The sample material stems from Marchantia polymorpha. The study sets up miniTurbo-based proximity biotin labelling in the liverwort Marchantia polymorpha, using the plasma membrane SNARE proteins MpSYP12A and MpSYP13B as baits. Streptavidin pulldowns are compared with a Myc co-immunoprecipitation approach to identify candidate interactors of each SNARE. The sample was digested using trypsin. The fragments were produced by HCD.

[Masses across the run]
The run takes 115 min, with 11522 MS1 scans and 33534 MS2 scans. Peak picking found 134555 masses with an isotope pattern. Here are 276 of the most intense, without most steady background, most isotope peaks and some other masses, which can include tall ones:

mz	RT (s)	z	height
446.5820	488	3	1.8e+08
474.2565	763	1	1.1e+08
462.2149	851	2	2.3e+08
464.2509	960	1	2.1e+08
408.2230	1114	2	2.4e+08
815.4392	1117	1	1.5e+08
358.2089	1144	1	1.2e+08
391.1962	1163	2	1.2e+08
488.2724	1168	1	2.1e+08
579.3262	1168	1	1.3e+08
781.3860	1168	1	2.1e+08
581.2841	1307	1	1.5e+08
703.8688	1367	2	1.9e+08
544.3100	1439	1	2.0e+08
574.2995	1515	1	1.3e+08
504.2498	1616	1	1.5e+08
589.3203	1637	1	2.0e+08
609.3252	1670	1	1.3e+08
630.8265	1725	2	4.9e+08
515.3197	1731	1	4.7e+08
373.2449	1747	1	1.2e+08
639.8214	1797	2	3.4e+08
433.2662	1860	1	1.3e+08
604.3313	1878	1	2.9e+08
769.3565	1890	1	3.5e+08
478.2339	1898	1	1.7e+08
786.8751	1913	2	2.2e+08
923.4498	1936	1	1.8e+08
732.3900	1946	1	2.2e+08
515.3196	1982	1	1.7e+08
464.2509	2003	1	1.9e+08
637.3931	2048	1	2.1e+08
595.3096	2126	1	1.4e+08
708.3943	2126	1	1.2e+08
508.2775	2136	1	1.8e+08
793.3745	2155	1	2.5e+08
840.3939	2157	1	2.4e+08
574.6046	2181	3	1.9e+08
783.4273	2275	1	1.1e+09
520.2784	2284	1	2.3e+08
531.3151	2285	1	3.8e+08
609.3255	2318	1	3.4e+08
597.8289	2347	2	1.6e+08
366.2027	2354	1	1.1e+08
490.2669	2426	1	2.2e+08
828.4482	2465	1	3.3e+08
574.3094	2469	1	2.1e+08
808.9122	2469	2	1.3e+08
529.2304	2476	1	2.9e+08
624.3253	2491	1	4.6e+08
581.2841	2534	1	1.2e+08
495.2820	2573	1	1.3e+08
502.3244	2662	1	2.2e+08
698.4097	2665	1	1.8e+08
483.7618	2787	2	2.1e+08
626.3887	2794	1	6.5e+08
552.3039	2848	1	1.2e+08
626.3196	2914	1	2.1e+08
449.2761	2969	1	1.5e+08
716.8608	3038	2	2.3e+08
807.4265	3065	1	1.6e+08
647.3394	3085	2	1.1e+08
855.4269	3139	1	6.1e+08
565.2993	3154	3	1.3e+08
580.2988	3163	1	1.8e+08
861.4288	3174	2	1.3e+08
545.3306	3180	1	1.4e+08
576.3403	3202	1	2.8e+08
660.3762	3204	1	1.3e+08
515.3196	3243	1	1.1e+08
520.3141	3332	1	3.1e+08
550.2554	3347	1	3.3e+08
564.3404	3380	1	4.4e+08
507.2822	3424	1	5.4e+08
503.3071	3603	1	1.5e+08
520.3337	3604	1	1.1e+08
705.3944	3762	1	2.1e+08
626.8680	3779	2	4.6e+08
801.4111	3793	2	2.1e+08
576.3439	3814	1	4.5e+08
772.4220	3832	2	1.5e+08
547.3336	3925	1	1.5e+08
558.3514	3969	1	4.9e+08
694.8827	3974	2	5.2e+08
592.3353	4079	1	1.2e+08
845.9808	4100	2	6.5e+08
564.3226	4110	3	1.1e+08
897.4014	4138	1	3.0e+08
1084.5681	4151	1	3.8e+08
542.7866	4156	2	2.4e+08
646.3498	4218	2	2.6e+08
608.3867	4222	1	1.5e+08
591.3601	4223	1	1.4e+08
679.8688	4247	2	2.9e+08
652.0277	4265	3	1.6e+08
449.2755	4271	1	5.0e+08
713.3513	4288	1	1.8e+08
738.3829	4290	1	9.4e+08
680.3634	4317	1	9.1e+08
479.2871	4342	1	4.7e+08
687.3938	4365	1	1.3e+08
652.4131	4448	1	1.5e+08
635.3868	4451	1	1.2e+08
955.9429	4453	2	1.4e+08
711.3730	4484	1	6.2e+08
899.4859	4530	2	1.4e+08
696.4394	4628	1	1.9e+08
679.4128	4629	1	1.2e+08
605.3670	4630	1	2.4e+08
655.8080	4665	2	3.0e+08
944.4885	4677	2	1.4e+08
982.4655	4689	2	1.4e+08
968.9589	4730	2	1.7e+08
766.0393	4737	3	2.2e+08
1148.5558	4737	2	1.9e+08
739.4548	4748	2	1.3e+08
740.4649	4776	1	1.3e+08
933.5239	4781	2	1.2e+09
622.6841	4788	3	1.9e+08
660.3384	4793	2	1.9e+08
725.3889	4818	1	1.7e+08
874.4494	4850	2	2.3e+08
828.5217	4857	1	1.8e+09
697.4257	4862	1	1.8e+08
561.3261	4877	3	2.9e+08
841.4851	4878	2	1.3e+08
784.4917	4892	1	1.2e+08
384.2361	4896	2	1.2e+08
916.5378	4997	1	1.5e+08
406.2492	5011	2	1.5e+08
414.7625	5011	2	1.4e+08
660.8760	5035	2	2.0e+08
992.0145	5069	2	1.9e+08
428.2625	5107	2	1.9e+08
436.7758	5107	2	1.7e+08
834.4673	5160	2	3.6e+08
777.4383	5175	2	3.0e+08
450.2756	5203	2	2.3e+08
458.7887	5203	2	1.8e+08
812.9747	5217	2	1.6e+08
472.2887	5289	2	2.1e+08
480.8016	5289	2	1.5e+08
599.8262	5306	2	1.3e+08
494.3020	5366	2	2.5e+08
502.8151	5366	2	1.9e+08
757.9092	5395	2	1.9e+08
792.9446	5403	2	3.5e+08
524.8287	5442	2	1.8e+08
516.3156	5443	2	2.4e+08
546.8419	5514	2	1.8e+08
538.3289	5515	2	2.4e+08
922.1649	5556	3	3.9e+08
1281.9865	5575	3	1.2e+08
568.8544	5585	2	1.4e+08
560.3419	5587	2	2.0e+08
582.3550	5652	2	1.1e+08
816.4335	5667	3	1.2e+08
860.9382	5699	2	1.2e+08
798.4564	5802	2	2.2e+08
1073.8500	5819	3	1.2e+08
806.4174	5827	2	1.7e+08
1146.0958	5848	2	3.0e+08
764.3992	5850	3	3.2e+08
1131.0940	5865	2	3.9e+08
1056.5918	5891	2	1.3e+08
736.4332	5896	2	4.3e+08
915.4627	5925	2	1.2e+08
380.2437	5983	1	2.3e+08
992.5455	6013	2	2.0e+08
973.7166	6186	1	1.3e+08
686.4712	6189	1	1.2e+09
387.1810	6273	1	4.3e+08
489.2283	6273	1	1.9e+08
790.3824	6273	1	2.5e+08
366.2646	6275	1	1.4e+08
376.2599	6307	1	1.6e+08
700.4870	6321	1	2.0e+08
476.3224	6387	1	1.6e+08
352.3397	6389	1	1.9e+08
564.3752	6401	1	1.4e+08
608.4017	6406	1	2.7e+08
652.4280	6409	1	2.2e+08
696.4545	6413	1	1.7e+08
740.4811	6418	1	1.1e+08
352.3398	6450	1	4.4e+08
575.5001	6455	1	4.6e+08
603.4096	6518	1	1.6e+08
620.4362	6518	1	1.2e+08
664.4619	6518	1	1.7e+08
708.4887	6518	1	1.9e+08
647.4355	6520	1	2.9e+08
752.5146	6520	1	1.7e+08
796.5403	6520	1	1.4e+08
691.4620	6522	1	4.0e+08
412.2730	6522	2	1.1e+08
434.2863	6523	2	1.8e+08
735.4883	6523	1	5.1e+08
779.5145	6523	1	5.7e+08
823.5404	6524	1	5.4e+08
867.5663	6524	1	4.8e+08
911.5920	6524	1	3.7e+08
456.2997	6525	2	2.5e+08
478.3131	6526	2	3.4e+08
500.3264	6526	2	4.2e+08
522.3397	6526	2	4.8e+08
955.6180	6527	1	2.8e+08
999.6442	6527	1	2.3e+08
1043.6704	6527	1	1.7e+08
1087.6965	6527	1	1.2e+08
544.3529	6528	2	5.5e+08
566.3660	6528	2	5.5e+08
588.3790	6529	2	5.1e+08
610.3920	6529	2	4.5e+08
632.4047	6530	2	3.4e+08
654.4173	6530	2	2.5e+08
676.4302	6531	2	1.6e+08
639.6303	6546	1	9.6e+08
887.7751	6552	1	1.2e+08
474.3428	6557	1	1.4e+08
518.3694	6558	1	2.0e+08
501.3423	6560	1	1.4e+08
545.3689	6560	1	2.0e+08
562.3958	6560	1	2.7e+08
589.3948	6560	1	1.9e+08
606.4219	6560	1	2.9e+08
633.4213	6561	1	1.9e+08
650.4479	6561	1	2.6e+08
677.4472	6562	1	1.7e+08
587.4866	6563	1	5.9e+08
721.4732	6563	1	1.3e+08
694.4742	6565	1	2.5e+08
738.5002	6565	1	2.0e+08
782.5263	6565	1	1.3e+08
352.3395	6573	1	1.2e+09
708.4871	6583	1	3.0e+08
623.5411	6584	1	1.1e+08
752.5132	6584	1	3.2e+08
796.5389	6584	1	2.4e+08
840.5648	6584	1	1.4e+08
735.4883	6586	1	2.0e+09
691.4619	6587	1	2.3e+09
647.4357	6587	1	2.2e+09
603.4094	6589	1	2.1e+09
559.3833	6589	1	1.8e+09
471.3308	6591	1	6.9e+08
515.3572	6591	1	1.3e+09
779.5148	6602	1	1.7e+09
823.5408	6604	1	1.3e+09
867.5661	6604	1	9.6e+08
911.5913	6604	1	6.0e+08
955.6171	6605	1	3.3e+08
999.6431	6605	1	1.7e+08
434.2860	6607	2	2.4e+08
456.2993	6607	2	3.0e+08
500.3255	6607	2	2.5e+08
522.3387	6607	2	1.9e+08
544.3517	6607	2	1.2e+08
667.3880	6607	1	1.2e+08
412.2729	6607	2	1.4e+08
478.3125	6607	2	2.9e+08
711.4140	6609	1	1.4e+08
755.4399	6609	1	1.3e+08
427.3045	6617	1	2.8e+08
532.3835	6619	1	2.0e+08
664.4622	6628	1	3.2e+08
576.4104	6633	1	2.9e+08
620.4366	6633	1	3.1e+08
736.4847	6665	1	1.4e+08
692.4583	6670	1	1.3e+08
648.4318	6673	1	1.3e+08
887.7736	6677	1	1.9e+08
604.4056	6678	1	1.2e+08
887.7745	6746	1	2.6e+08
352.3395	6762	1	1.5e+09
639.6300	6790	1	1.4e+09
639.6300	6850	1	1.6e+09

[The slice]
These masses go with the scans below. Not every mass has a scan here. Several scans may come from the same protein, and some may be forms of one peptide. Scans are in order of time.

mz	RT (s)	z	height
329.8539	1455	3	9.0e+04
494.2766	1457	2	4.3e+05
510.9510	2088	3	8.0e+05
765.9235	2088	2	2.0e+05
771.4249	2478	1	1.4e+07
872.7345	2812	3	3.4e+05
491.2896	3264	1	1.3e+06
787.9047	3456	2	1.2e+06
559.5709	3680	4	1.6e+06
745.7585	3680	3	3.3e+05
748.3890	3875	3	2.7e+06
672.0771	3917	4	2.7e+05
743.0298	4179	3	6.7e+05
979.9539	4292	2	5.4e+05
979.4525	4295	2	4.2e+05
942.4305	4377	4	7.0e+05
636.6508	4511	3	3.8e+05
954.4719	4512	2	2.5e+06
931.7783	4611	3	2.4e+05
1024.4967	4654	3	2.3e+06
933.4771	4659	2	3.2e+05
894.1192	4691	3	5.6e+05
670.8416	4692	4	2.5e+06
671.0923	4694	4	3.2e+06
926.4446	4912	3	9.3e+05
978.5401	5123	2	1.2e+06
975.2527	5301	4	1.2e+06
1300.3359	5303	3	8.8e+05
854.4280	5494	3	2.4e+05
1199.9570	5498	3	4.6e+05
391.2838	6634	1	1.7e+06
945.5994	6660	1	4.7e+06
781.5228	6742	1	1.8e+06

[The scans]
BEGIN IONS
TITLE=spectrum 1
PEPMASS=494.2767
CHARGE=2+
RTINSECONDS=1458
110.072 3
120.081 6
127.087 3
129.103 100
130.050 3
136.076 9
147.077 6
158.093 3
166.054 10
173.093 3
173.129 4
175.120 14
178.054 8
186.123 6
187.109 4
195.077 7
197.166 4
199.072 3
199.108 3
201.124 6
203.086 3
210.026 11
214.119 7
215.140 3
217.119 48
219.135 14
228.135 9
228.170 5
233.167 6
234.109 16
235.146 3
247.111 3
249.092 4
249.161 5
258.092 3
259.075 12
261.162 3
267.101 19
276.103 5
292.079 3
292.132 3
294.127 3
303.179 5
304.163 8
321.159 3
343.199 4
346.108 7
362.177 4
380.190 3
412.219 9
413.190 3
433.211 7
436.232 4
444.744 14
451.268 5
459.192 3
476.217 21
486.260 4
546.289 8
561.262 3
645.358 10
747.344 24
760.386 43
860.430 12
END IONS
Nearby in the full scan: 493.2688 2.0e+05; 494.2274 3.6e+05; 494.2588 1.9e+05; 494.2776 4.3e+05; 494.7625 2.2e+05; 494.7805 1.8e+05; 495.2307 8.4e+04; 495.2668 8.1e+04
Ion assignments:
* 175.120 = y1
* 304.163 = y2
* 546.289 = y4
* 645.358 = y5
* 760.386 = y6
* 444.744 = y7++
* 228.170 = b2
* 343.199 = b3
* 158.093 = y1-NH3
* 436.232 = y7-NH3++
Top hit: VKDVLEER
Match confidence: 98%
Protein: Uncharacterized protein (Mp_5g06580, A0AAF6BFM4)

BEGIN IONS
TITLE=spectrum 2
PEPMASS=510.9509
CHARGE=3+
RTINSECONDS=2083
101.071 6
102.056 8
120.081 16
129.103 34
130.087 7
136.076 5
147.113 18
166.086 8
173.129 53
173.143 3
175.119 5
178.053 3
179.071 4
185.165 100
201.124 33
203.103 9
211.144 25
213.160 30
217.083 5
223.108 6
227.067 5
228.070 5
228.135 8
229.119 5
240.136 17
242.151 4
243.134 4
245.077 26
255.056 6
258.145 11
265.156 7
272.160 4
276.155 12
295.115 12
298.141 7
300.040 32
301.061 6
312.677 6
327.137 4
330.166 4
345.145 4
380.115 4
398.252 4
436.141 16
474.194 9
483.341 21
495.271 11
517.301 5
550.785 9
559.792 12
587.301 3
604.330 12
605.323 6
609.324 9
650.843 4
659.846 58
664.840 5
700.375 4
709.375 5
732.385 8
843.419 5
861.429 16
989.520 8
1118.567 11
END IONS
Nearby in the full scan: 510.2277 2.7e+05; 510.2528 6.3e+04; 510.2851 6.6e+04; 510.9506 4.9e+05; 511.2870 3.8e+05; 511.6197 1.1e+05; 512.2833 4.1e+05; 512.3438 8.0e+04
Ion assignments:
* 147.113 = y1
* 276.155 = y2
* 517.301 = y5
* 604.330 = y6
* 732.385 = y7
* 861.429 = y8
* 989.520 = y9
* 495.271 = y9++
* 1118.567 = y10
* 559.792 = y10++
* 609.324 = y11++
* 659.846 = y12++
* 709.375 = y13++
* 213.160 = b2
* 129.103 = y1-H2O
* 130.087 = y1-NH3
* 258.145 = y2-H2O
* 587.301 = y6-NH3
* 843.419 = y8-H2O
* 550.785 = y10-H2O++
* 650.843 = y12-H2O++
* 700.375 = y13-H2O++
* 185.165 = a2
* 173.129 = internal VT-CO
* 201.124 = internal VT
* 229.119 = internal VE
* 242.151 = internal GAL
* 243.134 = internal LE
* 330.166 = internal TVE
* 101.071 = immonium Q
* 102.056 = immonium E
Top hit: LVTVEKEQSGALEK
Match confidence: 99%
Protein: Uncharacterized protein (Mp_5g06580, A0AAF6BFM4)

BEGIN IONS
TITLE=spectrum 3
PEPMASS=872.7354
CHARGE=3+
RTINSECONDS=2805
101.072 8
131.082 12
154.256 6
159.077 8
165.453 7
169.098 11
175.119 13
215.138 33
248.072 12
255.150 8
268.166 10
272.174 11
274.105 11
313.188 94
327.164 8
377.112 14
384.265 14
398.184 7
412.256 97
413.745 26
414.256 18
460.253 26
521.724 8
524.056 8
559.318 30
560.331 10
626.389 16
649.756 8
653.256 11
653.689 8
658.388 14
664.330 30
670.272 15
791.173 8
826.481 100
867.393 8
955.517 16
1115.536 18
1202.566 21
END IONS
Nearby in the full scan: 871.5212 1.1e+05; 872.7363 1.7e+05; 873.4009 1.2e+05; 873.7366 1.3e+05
Ion assignments:
* 175.119 = y1
* 272.174 = y2
* 460.253 = y4
* 559.318 = y5
* 658.388 = y6
* 826.481 = y8
* 413.745 = y8++
* 955.517 = y9
* 1115.536 = y10
* 1202.566 = y11
* 159.077 = b2
* 274.105 = b3
* 670.272 = b7
* 255.150 = y2-NH3
* 653.256 = b7-NH3
* 867.393 = b9-H2O
* 649.756 = b13-NH3++
* 131.082 = a2
* 169.098 = internal PA
* 248.072 = internal SC[+57.0215]
* 268.166 = internal PAV
* 377.112 = internal SC[+57.0215]E
Top hit: SADPNNASKDEEGVSC[+57.0215]EPAVVTSPR
Match confidence: 99%
Protein: Uncharacterized protein (Mp_5g06580, A0AAF6BFM4)

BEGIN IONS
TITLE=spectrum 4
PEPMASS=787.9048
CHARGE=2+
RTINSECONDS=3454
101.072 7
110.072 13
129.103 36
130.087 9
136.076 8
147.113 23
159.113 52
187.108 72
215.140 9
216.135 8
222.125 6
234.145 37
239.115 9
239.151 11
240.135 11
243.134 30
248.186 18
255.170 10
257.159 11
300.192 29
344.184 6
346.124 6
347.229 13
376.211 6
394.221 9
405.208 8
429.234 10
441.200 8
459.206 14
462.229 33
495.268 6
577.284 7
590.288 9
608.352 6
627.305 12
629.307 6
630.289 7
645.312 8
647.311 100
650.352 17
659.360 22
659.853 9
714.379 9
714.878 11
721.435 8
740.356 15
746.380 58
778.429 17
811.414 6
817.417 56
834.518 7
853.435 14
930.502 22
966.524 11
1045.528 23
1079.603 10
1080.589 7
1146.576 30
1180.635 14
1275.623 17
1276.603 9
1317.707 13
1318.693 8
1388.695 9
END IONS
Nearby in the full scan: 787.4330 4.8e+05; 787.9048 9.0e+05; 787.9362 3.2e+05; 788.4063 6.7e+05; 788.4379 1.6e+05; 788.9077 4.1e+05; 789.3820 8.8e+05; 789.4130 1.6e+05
Ion assignments:
* 147.113 = y1
* 234.145 = y2
* 405.208 = y4
* 462.229 = y5
* 590.288 = y6
* 647.311 = y7
* 746.380 = y8
* 817.417 = y9
* 930.502 = y10
* 1045.528 = y11
* 1146.576 = y12
* 1275.623 = y13
* 1388.695 = y14
* 187.108 = b2
* 300.192 = b3
* 429.234 = b4
* 645.312 = b6
* 129.103 = y1-H2O
* 130.087 = y1-NH3
* 216.135 = y2-H2O
* 629.307 = y7-H2O
* 630.289 = y7-NH3
* 627.305 = b6-H2O
* 811.414 = b8-H2O
* 159.113 = a2
* 215.140 = internal LE-CO
* 243.134 = internal LE
* 344.184 = internal LET
* 346.124 = internal ETD
* 459.206 = internal LETD
* 101.072 = immonium Q
Top hit: SVLETDLAVGQGGNSK
Match confidence: 99%
Protein: Uncharacterized protein (Mp_5g06580, A0AAF6BFM4)
Further peaks fit a co-eluting peptide: KQHTLIIYDDLSK (2+), giving b2 257.159, y3 347.229, b3 394.221, b4 495.268, y5 577.284, b5 608.352, b6 721.435, b7 834.518, y7 853.435, y9 1079.603, y11 1317.707

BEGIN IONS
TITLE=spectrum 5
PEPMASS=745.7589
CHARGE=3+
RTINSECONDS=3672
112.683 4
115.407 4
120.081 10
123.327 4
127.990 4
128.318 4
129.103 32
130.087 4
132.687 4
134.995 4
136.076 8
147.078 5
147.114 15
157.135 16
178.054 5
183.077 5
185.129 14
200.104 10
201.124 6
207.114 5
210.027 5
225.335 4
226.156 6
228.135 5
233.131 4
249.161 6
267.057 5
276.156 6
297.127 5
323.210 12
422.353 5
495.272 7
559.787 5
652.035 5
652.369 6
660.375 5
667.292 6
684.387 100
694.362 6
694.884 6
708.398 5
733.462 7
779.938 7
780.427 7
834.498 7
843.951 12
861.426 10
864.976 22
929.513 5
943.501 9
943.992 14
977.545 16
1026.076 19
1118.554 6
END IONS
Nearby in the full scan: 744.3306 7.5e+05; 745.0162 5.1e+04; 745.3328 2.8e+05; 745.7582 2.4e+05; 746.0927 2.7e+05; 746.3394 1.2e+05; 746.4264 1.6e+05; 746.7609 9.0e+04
Compared with scan 2, the neutral mass is about 704.42 Da heavier. Recurring here: that scan's y1, y2, y8, y9++, y10 and y10++.
Ion assignments:
* 147.114 = y1
* 276.156 = y2
* 861.426 = y8
* 495.272 = y9++
* 1118.554 = y10
* 559.787 = y10++
* 864.976 = y16++
* 977.545 = y18++
* 652.035 = y18+++
* 1026.076 = y19++
* 684.387 = y19+++
* 185.129 = b2
* 129.103 = y1-H2O
* 130.087 = y1-NH3
* 157.135 = a2
* 323.210 = internal PPK
* 652.369 = y18+++ isotope
Top hit: LAPPKPTLVTVEKEQSGALEK
Match confidence: 90%
Protein: Uncharacterized protein (Mp_5g06580, A0AAF6BFM4)

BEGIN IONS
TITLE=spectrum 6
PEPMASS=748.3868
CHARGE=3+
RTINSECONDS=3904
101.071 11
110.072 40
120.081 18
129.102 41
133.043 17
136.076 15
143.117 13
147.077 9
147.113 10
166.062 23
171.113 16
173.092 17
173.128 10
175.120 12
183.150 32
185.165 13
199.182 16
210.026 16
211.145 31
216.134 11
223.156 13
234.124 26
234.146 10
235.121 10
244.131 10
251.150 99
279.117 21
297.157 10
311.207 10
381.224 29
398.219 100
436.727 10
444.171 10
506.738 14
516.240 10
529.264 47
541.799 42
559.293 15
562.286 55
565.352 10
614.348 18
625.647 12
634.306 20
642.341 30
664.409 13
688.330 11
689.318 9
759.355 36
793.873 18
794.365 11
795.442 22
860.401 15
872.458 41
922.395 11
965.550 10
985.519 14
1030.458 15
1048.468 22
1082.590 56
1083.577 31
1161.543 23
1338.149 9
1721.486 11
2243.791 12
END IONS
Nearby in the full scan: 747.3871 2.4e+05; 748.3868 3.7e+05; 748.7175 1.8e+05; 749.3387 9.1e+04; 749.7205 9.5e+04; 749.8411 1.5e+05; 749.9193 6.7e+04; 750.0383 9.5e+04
Ion assignments:
* 147.113 = y1
* 234.146 = y2
* 559.293 = y5
* 688.330 = y6
* 759.355 = y7
* 872.458 = y8
* 436.727 = y8++
* 985.519 = y9
* 1082.590 = y10
* 541.799 = y10++
* 860.401 = b8
* 1048.468 = b10
* 1161.543 = b11
* 129.102 = y1-H2O
* 216.134 = y2-H2O
* 1030.458 = b10-H2O
* 516.240 = b10-NH3++
* 110.072 = immonium H
Top hit: TSEKIDGETSLPILAESTHSK
Match confidence: 99%
Protein: Uncharacterized protein (Mp_5g06580, A0AAF6BFM4)

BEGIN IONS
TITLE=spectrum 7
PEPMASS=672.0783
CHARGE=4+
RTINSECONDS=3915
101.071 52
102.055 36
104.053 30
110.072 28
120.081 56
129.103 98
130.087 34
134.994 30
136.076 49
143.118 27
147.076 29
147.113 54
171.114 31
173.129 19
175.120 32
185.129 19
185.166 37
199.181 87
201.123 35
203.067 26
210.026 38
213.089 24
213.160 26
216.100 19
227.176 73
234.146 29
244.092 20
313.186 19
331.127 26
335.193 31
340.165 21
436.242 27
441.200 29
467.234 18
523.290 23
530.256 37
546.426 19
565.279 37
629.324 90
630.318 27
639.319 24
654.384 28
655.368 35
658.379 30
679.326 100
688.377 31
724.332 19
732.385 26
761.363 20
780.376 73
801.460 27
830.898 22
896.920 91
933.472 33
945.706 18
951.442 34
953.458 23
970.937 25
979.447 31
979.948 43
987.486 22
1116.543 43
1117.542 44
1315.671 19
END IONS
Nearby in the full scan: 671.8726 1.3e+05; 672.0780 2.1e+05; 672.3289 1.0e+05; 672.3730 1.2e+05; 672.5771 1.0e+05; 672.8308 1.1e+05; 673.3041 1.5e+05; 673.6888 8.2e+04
Ion assignments:
* 147.113 = y1
* 234.146 = y2
* 335.193 = y3
* 436.242 = y4
* 565.279 = y5
* 679.326 = y6
* 340.165 = y6++
* 780.376 = y7
* 979.447 = y18++
* 203.067 = b2
* 331.127 = b3
* 530.256 = b5
* 629.324 = b6
* 987.486 = b10
* 896.920 = b17++
* 953.458 = b18++
* 129.103 = y1-H2O
* 130.087 = y1-NH3
* 970.937 = y18-NH3++
* 830.898 = b16-NH3++
* 1116.543 = b21-H2O++
* 441.200 = internal PDLD
* 101.071 = immonium Q
* 102.055 = immonium E
* 110.072 = immonium H
* 979.948 = y18++ isotope
Top hit: SDQKAVVGDSLDHPDLDLTNETTSK
Match confidence: 99%
Protein: Uncharacterized protein (Mp_5g06580, A0AAF6BFM4)

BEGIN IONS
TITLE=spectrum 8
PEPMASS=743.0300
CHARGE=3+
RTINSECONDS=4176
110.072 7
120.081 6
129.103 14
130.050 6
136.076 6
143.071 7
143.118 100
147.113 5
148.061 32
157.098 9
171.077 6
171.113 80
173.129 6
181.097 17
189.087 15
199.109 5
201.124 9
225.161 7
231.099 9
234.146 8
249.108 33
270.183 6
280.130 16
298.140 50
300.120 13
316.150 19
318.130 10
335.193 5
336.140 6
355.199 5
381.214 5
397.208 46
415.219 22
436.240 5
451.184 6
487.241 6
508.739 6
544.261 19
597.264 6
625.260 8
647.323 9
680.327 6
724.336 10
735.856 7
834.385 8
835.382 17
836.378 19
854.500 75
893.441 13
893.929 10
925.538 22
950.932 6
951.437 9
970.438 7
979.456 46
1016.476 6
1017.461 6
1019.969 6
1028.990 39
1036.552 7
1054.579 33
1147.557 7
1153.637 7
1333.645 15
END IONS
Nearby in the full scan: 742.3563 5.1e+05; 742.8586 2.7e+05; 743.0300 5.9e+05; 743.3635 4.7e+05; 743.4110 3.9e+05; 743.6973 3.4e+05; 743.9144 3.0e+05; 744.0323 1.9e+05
Against scan 7, the neutral mass is about 458.22 Da lighter. Shared peaks include that scan's y1, y2, y3, y4 and y18++. Shifted by that mass: that scan's b6 to 171.113 (b2 here).
Ion assignments:
* 147.113 = y1
* 234.146 = y2
* 335.193 = y3
* 436.240 = y4
* 1333.645 = y12
* 735.856 = y13++
* 950.932 = y17++
* 979.456 = y18++
* 1028.990 = y19++
* 171.113 = b2
* 270.183 = b3
* 129.103 = y1-H2O
* 970.438 = y18-H2O++
* 1019.969 = y19-H2O++
* 487.241 = b10-H2O++
* 143.118 = a2
* 298.140 = internal DSL-H2O
* 316.150 = internal DSL
* 110.072 = immonium H
* 951.437 = y17++ isotope
Top hit: AVVGDSLDHPDLDLTNETTSK
Match confidence: 99%
Protein: Uncharacterized protein (Mp_5g06580, A0AAF6BFM4)

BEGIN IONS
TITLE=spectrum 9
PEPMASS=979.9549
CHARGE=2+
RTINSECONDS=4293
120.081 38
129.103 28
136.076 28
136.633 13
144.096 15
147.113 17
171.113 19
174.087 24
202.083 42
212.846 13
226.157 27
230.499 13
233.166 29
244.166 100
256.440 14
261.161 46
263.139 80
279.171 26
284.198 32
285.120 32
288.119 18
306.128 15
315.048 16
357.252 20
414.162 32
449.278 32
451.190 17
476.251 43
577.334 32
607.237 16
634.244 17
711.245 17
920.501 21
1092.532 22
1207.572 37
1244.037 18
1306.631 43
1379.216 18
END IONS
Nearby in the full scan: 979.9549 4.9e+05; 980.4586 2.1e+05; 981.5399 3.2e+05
Ion assignments:
* 147.113 = y1
* 244.166 = y2
* 357.252 = y3
* 577.334 = y5
* 920.501 = y8
* 1207.572 = y11
* 1306.631 = y12
* 202.083 = b2
* 129.103 = y1-H2O
* 226.157 = y2-H2O
* 285.120 = b3-H2O
* 414.162 = b4-H2O
* 634.244 = b6-H2O
* 174.087 = a2
* 171.113 = internal IG
* 263.139 = internal YV
* 288.119 = internal TEG
* 136.076 = immonium Y
Top hit: NSTEGYVDGDTEIGYIPK via the M+1 peak
Match confidence: 90%
Protein: Uncharacterized protein (Mp_5g06580, A0AAF6BFM4)

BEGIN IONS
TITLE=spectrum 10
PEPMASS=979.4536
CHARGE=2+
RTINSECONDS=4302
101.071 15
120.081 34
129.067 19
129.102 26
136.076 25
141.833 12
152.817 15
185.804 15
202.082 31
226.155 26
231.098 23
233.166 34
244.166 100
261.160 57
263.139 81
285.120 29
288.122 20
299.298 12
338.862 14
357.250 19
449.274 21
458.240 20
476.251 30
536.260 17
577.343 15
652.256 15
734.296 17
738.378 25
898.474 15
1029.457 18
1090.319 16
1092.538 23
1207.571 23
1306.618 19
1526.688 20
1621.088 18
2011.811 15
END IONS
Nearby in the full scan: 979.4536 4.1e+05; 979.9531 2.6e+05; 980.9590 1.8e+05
Ion assignments:
* 244.166 = y2
* 357.250 = y3
* 577.343 = y5
* 1207.571 = y11
* 202.082 = b2
* 652.256 = b6
* 129.102 = y1-H2O
* 226.155 = y2-H2O
* 285.120 = b3-H2O
* 734.296 = b7-NH3
* 136.076 = immonium Y
Top hit: NSTEGYVDGDTEIGYIPK
Match confidence: 90%
Protein: Uncharacterized protein (Mp_5g06580, A0AAF6BFM4)

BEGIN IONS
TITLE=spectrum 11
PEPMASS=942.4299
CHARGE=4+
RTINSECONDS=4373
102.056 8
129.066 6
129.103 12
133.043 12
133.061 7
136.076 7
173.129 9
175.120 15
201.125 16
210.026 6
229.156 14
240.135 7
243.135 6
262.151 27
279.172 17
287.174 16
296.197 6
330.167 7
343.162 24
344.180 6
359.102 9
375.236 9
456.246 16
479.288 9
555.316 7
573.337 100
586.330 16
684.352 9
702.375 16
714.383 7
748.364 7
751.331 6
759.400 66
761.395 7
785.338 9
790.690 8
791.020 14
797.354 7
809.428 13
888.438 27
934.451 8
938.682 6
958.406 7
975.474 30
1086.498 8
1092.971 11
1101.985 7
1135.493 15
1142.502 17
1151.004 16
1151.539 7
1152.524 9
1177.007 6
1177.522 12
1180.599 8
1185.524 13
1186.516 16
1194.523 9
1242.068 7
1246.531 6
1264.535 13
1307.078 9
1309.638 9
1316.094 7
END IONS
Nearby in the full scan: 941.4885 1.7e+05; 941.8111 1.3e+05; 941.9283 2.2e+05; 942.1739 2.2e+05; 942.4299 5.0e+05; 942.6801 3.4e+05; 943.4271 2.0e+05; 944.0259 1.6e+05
Ion assignments:
* 175.120 = y1
* 262.151 = y2
* 375.236 = y3
* 573.337 = y5
* 287.174 = y5++
* 702.375 = y6
* 759.400 = y7
* 888.438 = y8
* 975.474 = y9
* 1135.493 = y10
* 1264.535 = y11
* 958.406 = b9
* 751.331 = b14++
* 1151.004 = b21++
* 1194.523 = b22++
* 555.316 = y5-H2O
* 1246.531 = y11-H2O
* 240.135 = b2-NH3
* 1092.971 = b20-NH3++
* 1142.502 = b21-NH3++
* 1185.524 = b22-H2O++
* 1242.068 = b23-H2O++
* 1307.078 = b24-NH3++
* 173.129 = internal SI-CO
* 201.125 = internal SI
* 243.135 = internal IE
* 330.167 = internal ESI
* 102.056 = immonium E
* 133.043 = immonium C(cam)
Top hit: QKGPDESTDPVSMESIRDDNVSIEC[+57.0215]SEGEPTISR via the M+2 peak
Match confidence: 85%
Other candidates: QKGPDESTDPVSMESIRDDN[+0.9840]VSIEC[+57.0215]SEGEPTISR via the M+1 peak (5%)
Protein: Uncharacterized protein (Mp_5g06580, A0AAF6BFM4)

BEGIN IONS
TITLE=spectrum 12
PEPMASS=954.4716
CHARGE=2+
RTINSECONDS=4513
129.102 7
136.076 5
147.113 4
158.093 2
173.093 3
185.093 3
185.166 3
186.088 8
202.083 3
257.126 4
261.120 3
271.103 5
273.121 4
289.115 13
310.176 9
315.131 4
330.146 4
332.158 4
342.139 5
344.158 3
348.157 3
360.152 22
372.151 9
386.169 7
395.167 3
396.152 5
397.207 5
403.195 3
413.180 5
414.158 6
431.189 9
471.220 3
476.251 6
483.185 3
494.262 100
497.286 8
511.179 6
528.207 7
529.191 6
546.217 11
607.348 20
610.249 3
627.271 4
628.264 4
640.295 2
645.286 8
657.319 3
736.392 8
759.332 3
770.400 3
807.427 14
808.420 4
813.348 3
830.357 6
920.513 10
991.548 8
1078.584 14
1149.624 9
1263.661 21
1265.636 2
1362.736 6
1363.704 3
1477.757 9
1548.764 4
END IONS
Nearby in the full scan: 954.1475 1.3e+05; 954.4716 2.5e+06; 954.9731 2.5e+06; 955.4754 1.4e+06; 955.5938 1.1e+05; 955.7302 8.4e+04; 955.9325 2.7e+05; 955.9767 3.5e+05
Ion assignments:
* 147.113 = y1
* 310.176 = y2
* 397.207 = y3
* 494.262 = y4
* 607.348 = y5
* 736.392 = y6
* 807.427 = y7
* 920.513 = y8
* 991.548 = y9
* 1078.584 = y10
* 1149.624 = y11
* 1263.661 = y12
* 1362.736 = y13
* 1477.757 = y14
* 289.115 = b3
* 360.152 = b4
* 431.189 = b5
* 546.217 = b6
* 645.286 = b7
* 759.332 = b8
* 129.102 = y1-H2O
* 476.251 = y4-H2O
* 271.103 = b3-H2O
* 342.139 = b4-H2O
* 413.180 = b5-H2O
* 414.158 = b5-NH3
* 528.207 = b6-H2O
* 529.191 = b6-NH3
* 627.271 = b7-H2O
* 628.264 = b7-NH3
* 813.348 = b9-NH3
* 261.120 = a3
* 332.158 = a4
* 403.195 = a5
* 158.093 = internal NA-CO
* 185.093 = internal PS
* 186.088 = internal NA
* 202.083 = internal SN
* 257.126 = internal NAA
* 273.121 = internal SNA
* 330.146 = internal PSY-H2O
* 344.158 = internal SNAA
* 348.157 = internal PSY
* 372.151 = internal NAAD
* 136.076 = immonium Y
Top hit: SSNAADVNASALAEIPSYK
Match confidence: 99%
Protein: Uncharacterized protein (Mp_5g06580, A0AAF6BFM4)

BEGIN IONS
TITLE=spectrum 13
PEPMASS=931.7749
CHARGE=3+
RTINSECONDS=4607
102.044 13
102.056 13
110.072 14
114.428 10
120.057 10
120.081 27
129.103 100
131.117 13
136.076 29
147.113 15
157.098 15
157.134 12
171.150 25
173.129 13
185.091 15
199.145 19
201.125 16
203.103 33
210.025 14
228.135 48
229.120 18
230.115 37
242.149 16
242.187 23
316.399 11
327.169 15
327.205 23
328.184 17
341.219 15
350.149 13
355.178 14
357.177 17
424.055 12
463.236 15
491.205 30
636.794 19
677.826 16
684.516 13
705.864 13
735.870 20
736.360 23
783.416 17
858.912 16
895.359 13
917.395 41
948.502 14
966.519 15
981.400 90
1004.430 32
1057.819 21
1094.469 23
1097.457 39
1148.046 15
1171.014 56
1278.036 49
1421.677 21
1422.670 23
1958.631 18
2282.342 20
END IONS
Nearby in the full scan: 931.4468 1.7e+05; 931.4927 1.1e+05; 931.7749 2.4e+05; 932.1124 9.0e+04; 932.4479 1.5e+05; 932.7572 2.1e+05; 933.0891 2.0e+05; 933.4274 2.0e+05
Ion assignments:
* 147.113 = y1
* 981.400 = y8
* 491.205 = y8++
* 1094.469 = y9
* 1421.677 = y12
* 242.187 = b2
* 636.794 = b12++
* 735.870 = b14++
* 129.103 = y1-H2O
* 677.826 = b13-NH3++
* 102.056 = immonium E
* 1422.670 = y12 isotope
Top hit: LKPNEVGC[+57.0215]ASDTVVVEIPDMM[+15.9949]QESK via the M+1 peak
Match confidence: 40%
Other candidates: LKPNEVGC[+57.0215]ASDTVVVEIPDM[+15.9949]MQESK via the M+1 peak (35%); LKPN[+0.9840]EVGC[+57.0215]ASDTVVVEIPDM[+15.9949]MQESK (5%)
Protein: Uncharacterized protein (Mp_5g06580, A0AAF6BFM4), if the peptide is right

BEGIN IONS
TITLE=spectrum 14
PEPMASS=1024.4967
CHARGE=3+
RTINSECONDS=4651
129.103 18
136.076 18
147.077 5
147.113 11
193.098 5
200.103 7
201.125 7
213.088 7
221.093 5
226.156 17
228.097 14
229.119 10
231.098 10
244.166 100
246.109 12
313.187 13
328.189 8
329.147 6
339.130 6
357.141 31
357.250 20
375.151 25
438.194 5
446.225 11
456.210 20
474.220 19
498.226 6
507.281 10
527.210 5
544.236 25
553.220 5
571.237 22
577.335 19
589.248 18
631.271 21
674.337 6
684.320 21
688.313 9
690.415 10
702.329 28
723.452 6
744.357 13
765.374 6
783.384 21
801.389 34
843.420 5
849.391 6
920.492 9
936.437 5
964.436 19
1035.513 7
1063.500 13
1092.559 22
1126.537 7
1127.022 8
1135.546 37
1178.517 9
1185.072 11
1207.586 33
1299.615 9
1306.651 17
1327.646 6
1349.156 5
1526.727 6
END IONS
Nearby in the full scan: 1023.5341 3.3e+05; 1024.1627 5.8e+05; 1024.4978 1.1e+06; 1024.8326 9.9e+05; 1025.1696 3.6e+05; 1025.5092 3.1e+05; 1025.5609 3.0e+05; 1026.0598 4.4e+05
Ion assignments:
* 147.113 = y1
* 244.166 = y2
* 357.250 = y3
* 577.335 = y5
* 690.415 = y6
* 1092.559 = y10
* 1207.586 = y11
* 1306.651 = y12
* 1526.727 = y14
* 1135.546 = y21++
* 1185.072 = y22++
* 246.109 = b3
* 375.151 = b4
* 474.220 = b5
* 589.248 = b6
* 702.329 = b7
* 129.103 = y1-H2O
* 226.156 = y2-H2O
* 1126.537 = y21-H2O++
* 1127.022 = y21-NH3++
* 228.097 = b3-H2O
* 357.141 = b4-H2O
* 456.210 = b5-H2O
* 571.237 = b6-H2O
* 684.320 = b7-H2O
* 783.384 = b8-H2O
* 446.225 = a5
* 674.337 = a7
* 193.098 = internal GY-CO
* 201.125 = internal EV-CO
* 213.088 = internal TE-H2O
* 221.093 = internal GY
* 229.119 = internal EV
* 231.098 = internal TE
* 313.187 = internal PSK
* 328.189 = internal VDI
* 136.076 = immonium Y
Top hit: SGTEVDIVPSKNSTEGYVDGDTEIGYIPK via the M+1 peak
Match confidence: 99%
Protein: Uncharacterized protein (Mp_5g06580, A0AAF6BFM4)

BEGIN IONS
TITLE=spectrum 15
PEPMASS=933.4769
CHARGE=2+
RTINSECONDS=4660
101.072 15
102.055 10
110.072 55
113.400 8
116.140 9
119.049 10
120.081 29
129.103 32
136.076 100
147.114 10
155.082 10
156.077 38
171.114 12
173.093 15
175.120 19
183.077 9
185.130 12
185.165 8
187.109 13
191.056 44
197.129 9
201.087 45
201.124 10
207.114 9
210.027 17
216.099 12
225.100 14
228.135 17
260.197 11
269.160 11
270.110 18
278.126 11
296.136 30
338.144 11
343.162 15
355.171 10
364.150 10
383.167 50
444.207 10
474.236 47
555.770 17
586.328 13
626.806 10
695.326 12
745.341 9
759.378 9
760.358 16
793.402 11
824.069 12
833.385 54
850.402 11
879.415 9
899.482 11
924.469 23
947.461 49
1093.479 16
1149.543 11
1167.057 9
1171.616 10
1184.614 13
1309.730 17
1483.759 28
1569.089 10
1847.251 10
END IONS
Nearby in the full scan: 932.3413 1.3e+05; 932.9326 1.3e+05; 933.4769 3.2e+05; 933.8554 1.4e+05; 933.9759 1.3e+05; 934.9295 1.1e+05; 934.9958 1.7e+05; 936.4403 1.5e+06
Ion assignments: no assignments
Top hit: not identified

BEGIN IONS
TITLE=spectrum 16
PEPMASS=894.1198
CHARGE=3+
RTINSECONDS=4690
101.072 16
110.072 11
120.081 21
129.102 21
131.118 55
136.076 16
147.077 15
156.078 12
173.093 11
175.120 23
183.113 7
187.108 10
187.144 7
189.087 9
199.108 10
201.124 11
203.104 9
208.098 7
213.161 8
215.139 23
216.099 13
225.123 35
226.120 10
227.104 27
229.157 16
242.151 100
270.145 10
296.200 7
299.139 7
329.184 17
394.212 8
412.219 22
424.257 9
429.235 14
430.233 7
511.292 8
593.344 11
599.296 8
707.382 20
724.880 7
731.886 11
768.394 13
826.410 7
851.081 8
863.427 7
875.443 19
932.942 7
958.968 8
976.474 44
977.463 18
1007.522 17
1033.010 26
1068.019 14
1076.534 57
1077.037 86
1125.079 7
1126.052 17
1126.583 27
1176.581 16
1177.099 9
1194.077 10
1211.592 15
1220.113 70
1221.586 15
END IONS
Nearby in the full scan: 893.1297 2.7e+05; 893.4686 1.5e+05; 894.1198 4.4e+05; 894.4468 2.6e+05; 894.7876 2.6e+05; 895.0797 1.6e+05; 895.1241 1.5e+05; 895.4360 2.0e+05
Ion assignments:
* 175.120 = y1
* 707.382 = y5
* 1007.522 = y8
* 724.880 = y12++
* 768.394 = y13++
* 875.443 = y15++
* 932.942 = y16++
* 976.474 = y17++
* 1033.010 = y18++
* 1076.534 = y19++
* 1126.052 = y20++
* 1176.581 = y21++
* 1220.113 = y22++
* 242.151 = b2
* 329.184 = b3
* 430.233 = b4
* 1068.019 = y19-NH3++
* 1211.592 = y22-NH3++
* 225.123 = b2-NH3
* 412.219 = b4-H2O
* 511.292 = b5-H2O
* 599.296 = b6-NH3
* 183.113 = internal TV-H2O
* 187.108 = internal VS
* 189.087 = internal ST
* 201.124 = internal TV
* 213.161 = internal VL
* 216.099 = internal QS
* 101.072 = immonium Q
* 120.081 = immonium F
* 1077.037 = y19++ isotope
Top hit: LQSTVSISDVDSVLNDKGDFQKER
Match confidence: 99%
Protein: Uncharacterized protein (Mp_5g06580, A0AAF6BFM4)

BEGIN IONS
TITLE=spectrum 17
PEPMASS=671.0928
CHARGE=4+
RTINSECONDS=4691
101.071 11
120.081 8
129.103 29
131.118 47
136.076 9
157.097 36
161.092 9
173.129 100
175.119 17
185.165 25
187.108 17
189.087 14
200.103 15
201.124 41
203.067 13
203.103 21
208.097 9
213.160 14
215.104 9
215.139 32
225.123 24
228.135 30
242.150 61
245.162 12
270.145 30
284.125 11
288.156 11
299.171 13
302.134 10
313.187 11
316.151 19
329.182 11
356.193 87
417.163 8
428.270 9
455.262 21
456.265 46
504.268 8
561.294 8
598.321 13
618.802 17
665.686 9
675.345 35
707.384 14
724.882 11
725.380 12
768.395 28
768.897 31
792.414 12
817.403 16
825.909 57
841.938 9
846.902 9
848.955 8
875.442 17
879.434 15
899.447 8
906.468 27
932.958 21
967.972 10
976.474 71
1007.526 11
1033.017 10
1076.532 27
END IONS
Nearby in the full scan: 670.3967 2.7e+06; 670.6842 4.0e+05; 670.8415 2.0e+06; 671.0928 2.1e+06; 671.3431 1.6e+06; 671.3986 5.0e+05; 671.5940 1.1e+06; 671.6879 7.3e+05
Ion assignments:
* 175.119 = y1
* 707.384 = y5
* 879.434 = y7
* 1007.526 = y8
* 504.268 = y8++
* 618.802 = y10++
* 675.345 = y11++
* 724.882 = y12++
* 768.395 = y13++
* 825.909 = y14++
* 875.442 = y15++
* 932.958 = y16++
* 976.474 = y17++
* 1033.017 = y18++
* 1076.532 = y19++
* 242.150 = b2
* 329.182 = b3
* 817.403 = y14-NH3++
* 225.123 = b2-NH3
* 598.321 = b6-H2O
* 270.145 = internal STV-H2O
* 284.125 = internal SDV-H2O
* 288.156 = internal STV
* 302.134 = internal SDV
* 316.151 = internal ISD
* 417.163 = internal SDVD
* 101.071 = immonium Q
* 120.081 = immonium F
* 725.380 = y12++ isotope
* 768.897 = y13++ isotope
Top hit: LQSTVSISDVDSVLNDKGDFQKER via the M+1 peak
Match confidence: 99%
Protein: Uncharacterized protein (Mp_5g06580, A0AAF6BFM4)

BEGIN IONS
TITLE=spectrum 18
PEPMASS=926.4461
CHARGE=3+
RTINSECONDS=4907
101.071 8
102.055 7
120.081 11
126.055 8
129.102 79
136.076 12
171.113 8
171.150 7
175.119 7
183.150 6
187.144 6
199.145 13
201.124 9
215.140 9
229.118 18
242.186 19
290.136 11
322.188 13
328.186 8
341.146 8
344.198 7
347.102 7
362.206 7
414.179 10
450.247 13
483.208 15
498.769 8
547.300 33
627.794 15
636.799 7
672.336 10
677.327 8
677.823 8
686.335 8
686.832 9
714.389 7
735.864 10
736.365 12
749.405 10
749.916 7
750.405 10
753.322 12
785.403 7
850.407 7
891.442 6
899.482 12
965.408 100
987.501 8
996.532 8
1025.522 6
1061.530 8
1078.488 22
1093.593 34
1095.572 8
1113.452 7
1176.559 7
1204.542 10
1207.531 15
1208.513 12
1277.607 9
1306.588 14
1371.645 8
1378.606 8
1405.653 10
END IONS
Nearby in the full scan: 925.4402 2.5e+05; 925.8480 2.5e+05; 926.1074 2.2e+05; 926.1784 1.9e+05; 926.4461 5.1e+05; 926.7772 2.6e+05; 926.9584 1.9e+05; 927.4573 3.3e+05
Ion assignments:
* 753.322 = y6
* 965.408 = y8
* 483.208 = y8++
* 1078.488 = y9
* 1207.531 = y10
* 1306.588 = y11
* 1405.653 = y12
* 242.186 = b2
* 636.799 = b12++
* 1371.645 = b13
* 686.335 = b13++
* 735.864 = b14++
* 785.403 = b15++
* 129.102 = y1-H2O
* 627.794 = b12-H2O++
* 677.327 = b13-H2O++
* 677.823 = b13-NH3++
* 328.186 = internal VVE
* 341.146 = internal PNE
* 101.071 = immonium Q
* 102.055 = immonium E
* 686.832 = b13++ isotope
* 736.365 = b14++ isotope
Top hit: LKPNEVGC[+57.0215]ASDTVVVEIPDMMQESK via the M+1 peak
Match confidence: 90%
Protein: Uncharacterized protein (Mp_5g06580, A0AAF6BFM4)

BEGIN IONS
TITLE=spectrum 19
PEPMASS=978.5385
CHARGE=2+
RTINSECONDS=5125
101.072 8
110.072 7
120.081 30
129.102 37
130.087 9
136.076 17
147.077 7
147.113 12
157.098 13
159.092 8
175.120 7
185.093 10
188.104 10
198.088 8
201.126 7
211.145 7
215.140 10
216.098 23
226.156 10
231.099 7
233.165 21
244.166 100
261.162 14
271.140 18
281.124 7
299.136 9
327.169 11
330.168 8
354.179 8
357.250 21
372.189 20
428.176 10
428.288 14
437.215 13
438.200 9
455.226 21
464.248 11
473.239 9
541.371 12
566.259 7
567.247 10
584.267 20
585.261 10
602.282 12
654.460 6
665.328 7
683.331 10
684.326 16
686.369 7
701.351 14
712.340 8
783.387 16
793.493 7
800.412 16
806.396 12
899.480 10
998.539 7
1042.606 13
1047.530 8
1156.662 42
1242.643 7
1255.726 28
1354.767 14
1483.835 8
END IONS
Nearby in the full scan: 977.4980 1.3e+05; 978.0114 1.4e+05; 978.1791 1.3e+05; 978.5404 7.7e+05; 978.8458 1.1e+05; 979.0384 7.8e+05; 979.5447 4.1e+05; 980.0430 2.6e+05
Ion assignments:
* 147.113 = y1
* 244.166 = y2
* 357.250 = y3
* 428.288 = y4
* 541.371 = y5
* 654.460 = y6
* 1042.606 = y10
* 1156.662 = y11
* 1255.726 = y12
* 1483.835 = y14
* 157.098 = b2
* 271.140 = b3
* 372.189 = b4
* 473.239 = b5
* 602.282 = b6
* 701.351 = b7
* 800.412 = b8
* 130.087 = y1-NH3
* 226.156 = y2-H2O
* 354.179 = b4-H2O
* 455.226 = b5-H2O
* 584.267 = b6-H2O
* 585.261 = b6-NH3
* 683.331 = b7-H2O
* 684.326 = b7-NH3
* 783.387 = b8-NH3
* 129.102 = a2
* 188.104 = internal NT-CO
* 198.088 = internal NT-H2O
* 211.145 = internal IP
* 216.098 = internal NT
* 231.099 = internal TE
* 330.168 = internal TEV
Top hit: GVNTTEVVNSSDVLLAIPK
Match confidence: 99%
Protein: Uncharacterized protein (Mp_5g06580, A0AAF6BFM4)

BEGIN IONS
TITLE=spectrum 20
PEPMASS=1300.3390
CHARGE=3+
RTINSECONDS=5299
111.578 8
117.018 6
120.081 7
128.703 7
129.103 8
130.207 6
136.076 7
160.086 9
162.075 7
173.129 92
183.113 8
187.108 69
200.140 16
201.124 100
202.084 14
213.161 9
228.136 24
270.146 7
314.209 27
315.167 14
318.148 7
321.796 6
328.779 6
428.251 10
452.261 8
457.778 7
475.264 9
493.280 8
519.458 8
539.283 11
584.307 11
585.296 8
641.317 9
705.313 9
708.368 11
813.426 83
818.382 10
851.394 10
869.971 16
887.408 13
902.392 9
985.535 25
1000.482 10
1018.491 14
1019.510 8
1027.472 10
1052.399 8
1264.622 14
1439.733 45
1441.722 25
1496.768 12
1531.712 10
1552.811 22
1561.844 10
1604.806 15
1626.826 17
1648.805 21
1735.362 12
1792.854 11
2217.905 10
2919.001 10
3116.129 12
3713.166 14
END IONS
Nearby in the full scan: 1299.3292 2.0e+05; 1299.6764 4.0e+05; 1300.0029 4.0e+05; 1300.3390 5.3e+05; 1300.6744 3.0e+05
Ion assignments:
* 160.086 = y3++
* 475.264 = y4
* 985.535 = y9
* 493.280 = y9++
* 708.368 = y13++
* 813.426 = y15++
* 869.971 = y16++
* 1439.733 = y28++
* 201.124 = b2
* 314.209 = b3
* 428.251 = b4
* 1018.491 = b10
* 129.103 = y1-H2O
* 183.113 = b2-H2O
* 584.307 = b6-H2O
* 585.296 = b6-NH3
* 887.408 = b9-H2O
* 1000.482 = b10-H2O
* 173.129 = a2
* 200.140 = internal LN-CO
* 202.084 = internal NS
* 213.161 = internal VL
* 228.136 = internal LN
* 315.167 = internal LNS
* 641.317 = internal PLSDVE
Top hit: TVLNSSSSELPAIASEQASGDILPLSDVEPTNVVRGDK via the M+3 peak
Match confidence: 85%
Protein: Uncharacterized protein (Mp_5g06580, A0AAF6BFM4)

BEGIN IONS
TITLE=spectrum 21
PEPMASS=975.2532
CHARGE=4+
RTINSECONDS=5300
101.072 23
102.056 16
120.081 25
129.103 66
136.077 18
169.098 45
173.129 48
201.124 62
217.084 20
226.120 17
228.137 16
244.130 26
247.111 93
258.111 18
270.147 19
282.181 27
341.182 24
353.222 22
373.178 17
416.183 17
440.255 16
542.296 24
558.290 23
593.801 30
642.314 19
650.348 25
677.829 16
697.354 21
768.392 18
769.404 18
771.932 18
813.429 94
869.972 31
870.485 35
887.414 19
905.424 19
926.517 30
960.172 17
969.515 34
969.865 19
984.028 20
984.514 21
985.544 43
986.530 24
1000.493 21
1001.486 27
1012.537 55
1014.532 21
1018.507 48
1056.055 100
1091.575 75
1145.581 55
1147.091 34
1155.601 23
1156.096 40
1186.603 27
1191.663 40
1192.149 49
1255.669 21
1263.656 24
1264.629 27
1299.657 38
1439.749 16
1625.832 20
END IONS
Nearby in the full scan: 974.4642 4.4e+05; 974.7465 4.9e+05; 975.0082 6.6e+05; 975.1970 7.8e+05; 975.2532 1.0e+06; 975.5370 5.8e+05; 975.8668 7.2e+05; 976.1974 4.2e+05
Ion assignments:
* 985.544 = y9
* 813.429 = y15++
* 869.972 = y16++
* 926.517 = y17++
* 984.028 = y18++
* 1012.537 = y19++
* 1056.055 = y20++
* 1091.575 = y21++
* 1155.601 = y22++
* 1439.749 = y28++
* 960.172 = y28+++
* 201.124 = b2
* 905.424 = b9
* 1018.507 = b10
* 1186.603 = b12
* 129.103 = y1-H2O
* 244.130 = y2-H2O
* 870.485 = y8-H2O
* 1147.091 = y22-NH3++
* 887.414 = b9-H2O
* 1000.493 = b10-H2O
* 1001.486 = b10-NH3
* 173.129 = a2
* 169.098 = internal PA
* 217.084 = internal SE
* 228.137 = internal LN
* 258.111 = internal EQ
* 282.181 = internal LPA
* 353.222 = internal PAIA
* 440.255 = internal PAIAS
* 101.072 = immonium Q
* 102.056 = immonium E
* 1156.096 = y22++ isotope
Top hit: TVLNSSSSELPAIASEQASGDILPLSDVEPTNVVRGDK via the M+2 peak
Match confidence: 90%
Protein: Uncharacterized protein (Mp_5g06580, A0AAF6BFM4)

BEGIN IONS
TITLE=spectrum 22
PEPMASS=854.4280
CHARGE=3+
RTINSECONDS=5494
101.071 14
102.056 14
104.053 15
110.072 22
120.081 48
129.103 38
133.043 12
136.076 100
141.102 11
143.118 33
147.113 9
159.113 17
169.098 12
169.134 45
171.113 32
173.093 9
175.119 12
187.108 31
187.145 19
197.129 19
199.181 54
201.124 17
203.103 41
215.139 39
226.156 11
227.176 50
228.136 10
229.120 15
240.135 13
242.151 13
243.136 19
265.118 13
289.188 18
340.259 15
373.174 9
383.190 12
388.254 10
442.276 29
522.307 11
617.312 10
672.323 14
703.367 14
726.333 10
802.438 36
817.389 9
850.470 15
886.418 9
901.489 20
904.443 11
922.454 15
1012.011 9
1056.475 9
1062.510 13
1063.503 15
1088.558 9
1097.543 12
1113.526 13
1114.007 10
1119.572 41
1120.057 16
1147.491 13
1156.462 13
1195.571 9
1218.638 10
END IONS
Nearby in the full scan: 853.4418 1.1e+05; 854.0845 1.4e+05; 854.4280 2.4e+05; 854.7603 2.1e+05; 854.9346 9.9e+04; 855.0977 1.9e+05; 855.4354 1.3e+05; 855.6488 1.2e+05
Ion assignments:
* 147.113 = y1
* 289.188 = y3
* 388.254 = y4
* 703.367 = y7
* 802.438 = y8
* 901.489 = y9
* 1119.572 = y11
* 1218.638 = y12
* 171.113 = b2
* 886.418 = b9
* 1147.491 = b11
* 129.103 = y1-H2O
* 201.124 = y2-NH3
* 922.454 = y18-NH3++
* 240.135 = b3-H2O
* 143.118 = a2
* 242.151 = internal AVA
* 101.071 = immonium Q
* 102.056 = immonium E
* 104.053 = immonium M
* 133.043 = immonium C(cam)
Top hit: AVSSIDQNATC[+57.0215]PVVSMVVDEAVAAK
Match confidence: 90%
Protein: Uncharacterized protein (Mp_5g06580, A0AAF6BFM4)

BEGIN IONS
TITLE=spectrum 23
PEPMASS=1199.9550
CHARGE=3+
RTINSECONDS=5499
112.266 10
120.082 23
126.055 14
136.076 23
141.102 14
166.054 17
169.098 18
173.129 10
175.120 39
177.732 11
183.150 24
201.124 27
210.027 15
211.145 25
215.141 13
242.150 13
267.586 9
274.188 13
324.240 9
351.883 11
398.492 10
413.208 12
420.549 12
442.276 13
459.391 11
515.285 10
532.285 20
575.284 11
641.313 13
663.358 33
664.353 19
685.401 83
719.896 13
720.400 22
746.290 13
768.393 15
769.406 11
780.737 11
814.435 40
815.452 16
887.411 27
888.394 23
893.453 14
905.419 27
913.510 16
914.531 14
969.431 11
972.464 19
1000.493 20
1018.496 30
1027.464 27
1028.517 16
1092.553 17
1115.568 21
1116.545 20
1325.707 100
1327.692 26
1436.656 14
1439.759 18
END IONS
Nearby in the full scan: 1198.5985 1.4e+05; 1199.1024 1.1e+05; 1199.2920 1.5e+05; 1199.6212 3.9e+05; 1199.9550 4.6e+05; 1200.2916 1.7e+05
Ion assignments:
* 175.120 = y1
* 274.188 = y2
* 685.401 = y6
* 814.435 = y7
* 913.510 = y8
* 1325.707 = y12
* 663.358 = y12++
* 719.896 = y13++
* 201.124 = b2
* 515.285 = b5
* 905.419 = b9
* 1018.496 = b10
* 1115.568 = b11
* 887.411 = b9-H2O
* 888.394 = b9-NH3
* 1000.493 = b10-H2O
* 1439.759 = b15-H2O
* 173.129 = a2
* 141.102 = internal PA-CO
* 169.098 = internal PA
* 183.150 = internal LP-CO
* 211.145 = internal LP
* 641.313 = internal PLSDVE
* 720.400 = y13++ isotope
Top hit: TVLNSSSSELPAIASEQASGDILPLSDVEPTNVVR via the M+2 peak
Match confidence: 90%
Protein: Uncharacterized protein (Mp_5g06580, A0AAF6BFM4)

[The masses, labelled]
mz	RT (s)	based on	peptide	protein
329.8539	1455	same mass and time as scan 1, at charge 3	VKDVLEER	Uncharacterized protein (A0AAF6BFM4)
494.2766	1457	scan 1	VKDVLEER	Uncharacterized protein (A0AAF6BFM4)
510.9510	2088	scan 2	LVTVEKEQSGALEK	Uncharacterized protein (A0AAF6BFM4)
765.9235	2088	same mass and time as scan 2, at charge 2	LVTVEKEQSGALEK	Uncharacterized protein (A0AAF6BFM4)
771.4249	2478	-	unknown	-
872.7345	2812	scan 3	SADPNNASKDEEGVSC[+57.0215]EPAVVTSPR	Uncharacterized protein (A0AAF6BFM4)
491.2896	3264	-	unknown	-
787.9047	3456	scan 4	SVLETDLAVGQGGNSK	Uncharacterized protein (A0AAF6BFM4)
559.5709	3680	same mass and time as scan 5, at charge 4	LAPPKPTLVTVEKEQSGALEK	Uncharacterized protein (A0AAF6BFM4)
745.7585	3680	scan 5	LAPPKPTLVTVEKEQSGALEK	Uncharacterized protein (A0AAF6BFM4)
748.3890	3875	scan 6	TSEKIDGETSLPILAESTHSK	Uncharacterized protein (A0AAF6BFM4)
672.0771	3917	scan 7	SDQKAVVGDSLDHPDLDLTNETTSK	Uncharacterized protein (A0AAF6BFM4)
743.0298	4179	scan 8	AVVGDSLDHPDLDLTNETTSK	Uncharacterized protein (A0AAF6BFM4)
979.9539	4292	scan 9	NSTEGYVDGDTEIGYIPK via the M+1 peak	Uncharacterized protein (A0AAF6BFM4)
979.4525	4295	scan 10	NSTEGYVDGDTEIGYIPK	Uncharacterized protein (A0AAF6BFM4)
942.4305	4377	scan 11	QKGPDESTDPVSMESIRDDNVSIEC[+57.0215]SEGEPTISR via the M+2 peak	Uncharacterized protein (A0AAF6BFM4)
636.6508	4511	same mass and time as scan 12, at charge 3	SSNAADVNASALAEIPSYK	Uncharacterized protein (A0AAF6BFM4)
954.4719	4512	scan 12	SSNAADVNASALAEIPSYK	Uncharacterized protein (A0AAF6BFM4)
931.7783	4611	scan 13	LKPNEVGC[+57.0215]ASDTVVVEIPDMM[+15.9949]QESK via the M+1 peak (only a guess)	Uncharacterized protein (A0AAF6BFM4), if the peptide is right
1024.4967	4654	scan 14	SGTEVDIVPSKNSTEGYVDGDTEIGYIPK via the M+1 peak	Uncharacterized protein (A0AAF6BFM4)
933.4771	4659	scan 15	unknown	-
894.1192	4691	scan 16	LQSTVSISDVDSVLNDKGDFQKER	Uncharacterized protein (A0AAF6BFM4)
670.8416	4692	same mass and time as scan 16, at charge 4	LQSTVSISDVDSVLNDKGDFQKER	Uncharacterized protein (A0AAF6BFM4)
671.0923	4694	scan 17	LQSTVSISDVDSVLNDKGDFQKER via the M+1 peak	Uncharacterized protein (A0AAF6BFM4)
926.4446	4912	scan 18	LKPNEVGC[+57.0215]ASDTVVVEIPDMMQESK via the M+1 peak	Uncharacterized protein (A0AAF6BFM4)
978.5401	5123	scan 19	GVNTTEVVNSSDVLLAIPK	Uncharacterized protein (A0AAF6BFM4)
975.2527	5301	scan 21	TVLNSSSSELPAIASEQASGDILPLSDVEPTNVVRGDK via the M+2 peak	Uncharacterized protein (A0AAF6BFM4)
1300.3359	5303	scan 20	TVLNSSSSELPAIASEQASGDILPLSDVEPTNVVRGDK via the M+3 peak	Uncharacterized protein (A0AAF6BFM4)
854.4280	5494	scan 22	AVSSIDQNATC[+57.0215]PVVSMVVDEAVAAK	Uncharacterized protein (A0AAF6BFM4)
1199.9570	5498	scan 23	TVLNSSSSELPAIASEQASGDILPLSDVEPTNVVR via the M+2 peak	Uncharacterized protein (A0AAF6BFM4)
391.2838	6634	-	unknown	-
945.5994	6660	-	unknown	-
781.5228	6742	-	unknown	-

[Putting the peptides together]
- Scans 1, 2, 3, 4, 5, 6, 7, 8, 9, 10, 11, 12, 14, 16, 17, 18, 19, 20, 21, 22 and 23: 18 peptides of Uncharacterized protein (Mp_5g06580, A0AAF6BFM4). These scans cover residues 4342-4362, 4515-4530, 4683-4707, 4736-4760, 4803-4913, 5079-5131, 5136-5181 and 5323-5354 of its 7993 residues. Scan 13 may belong here too.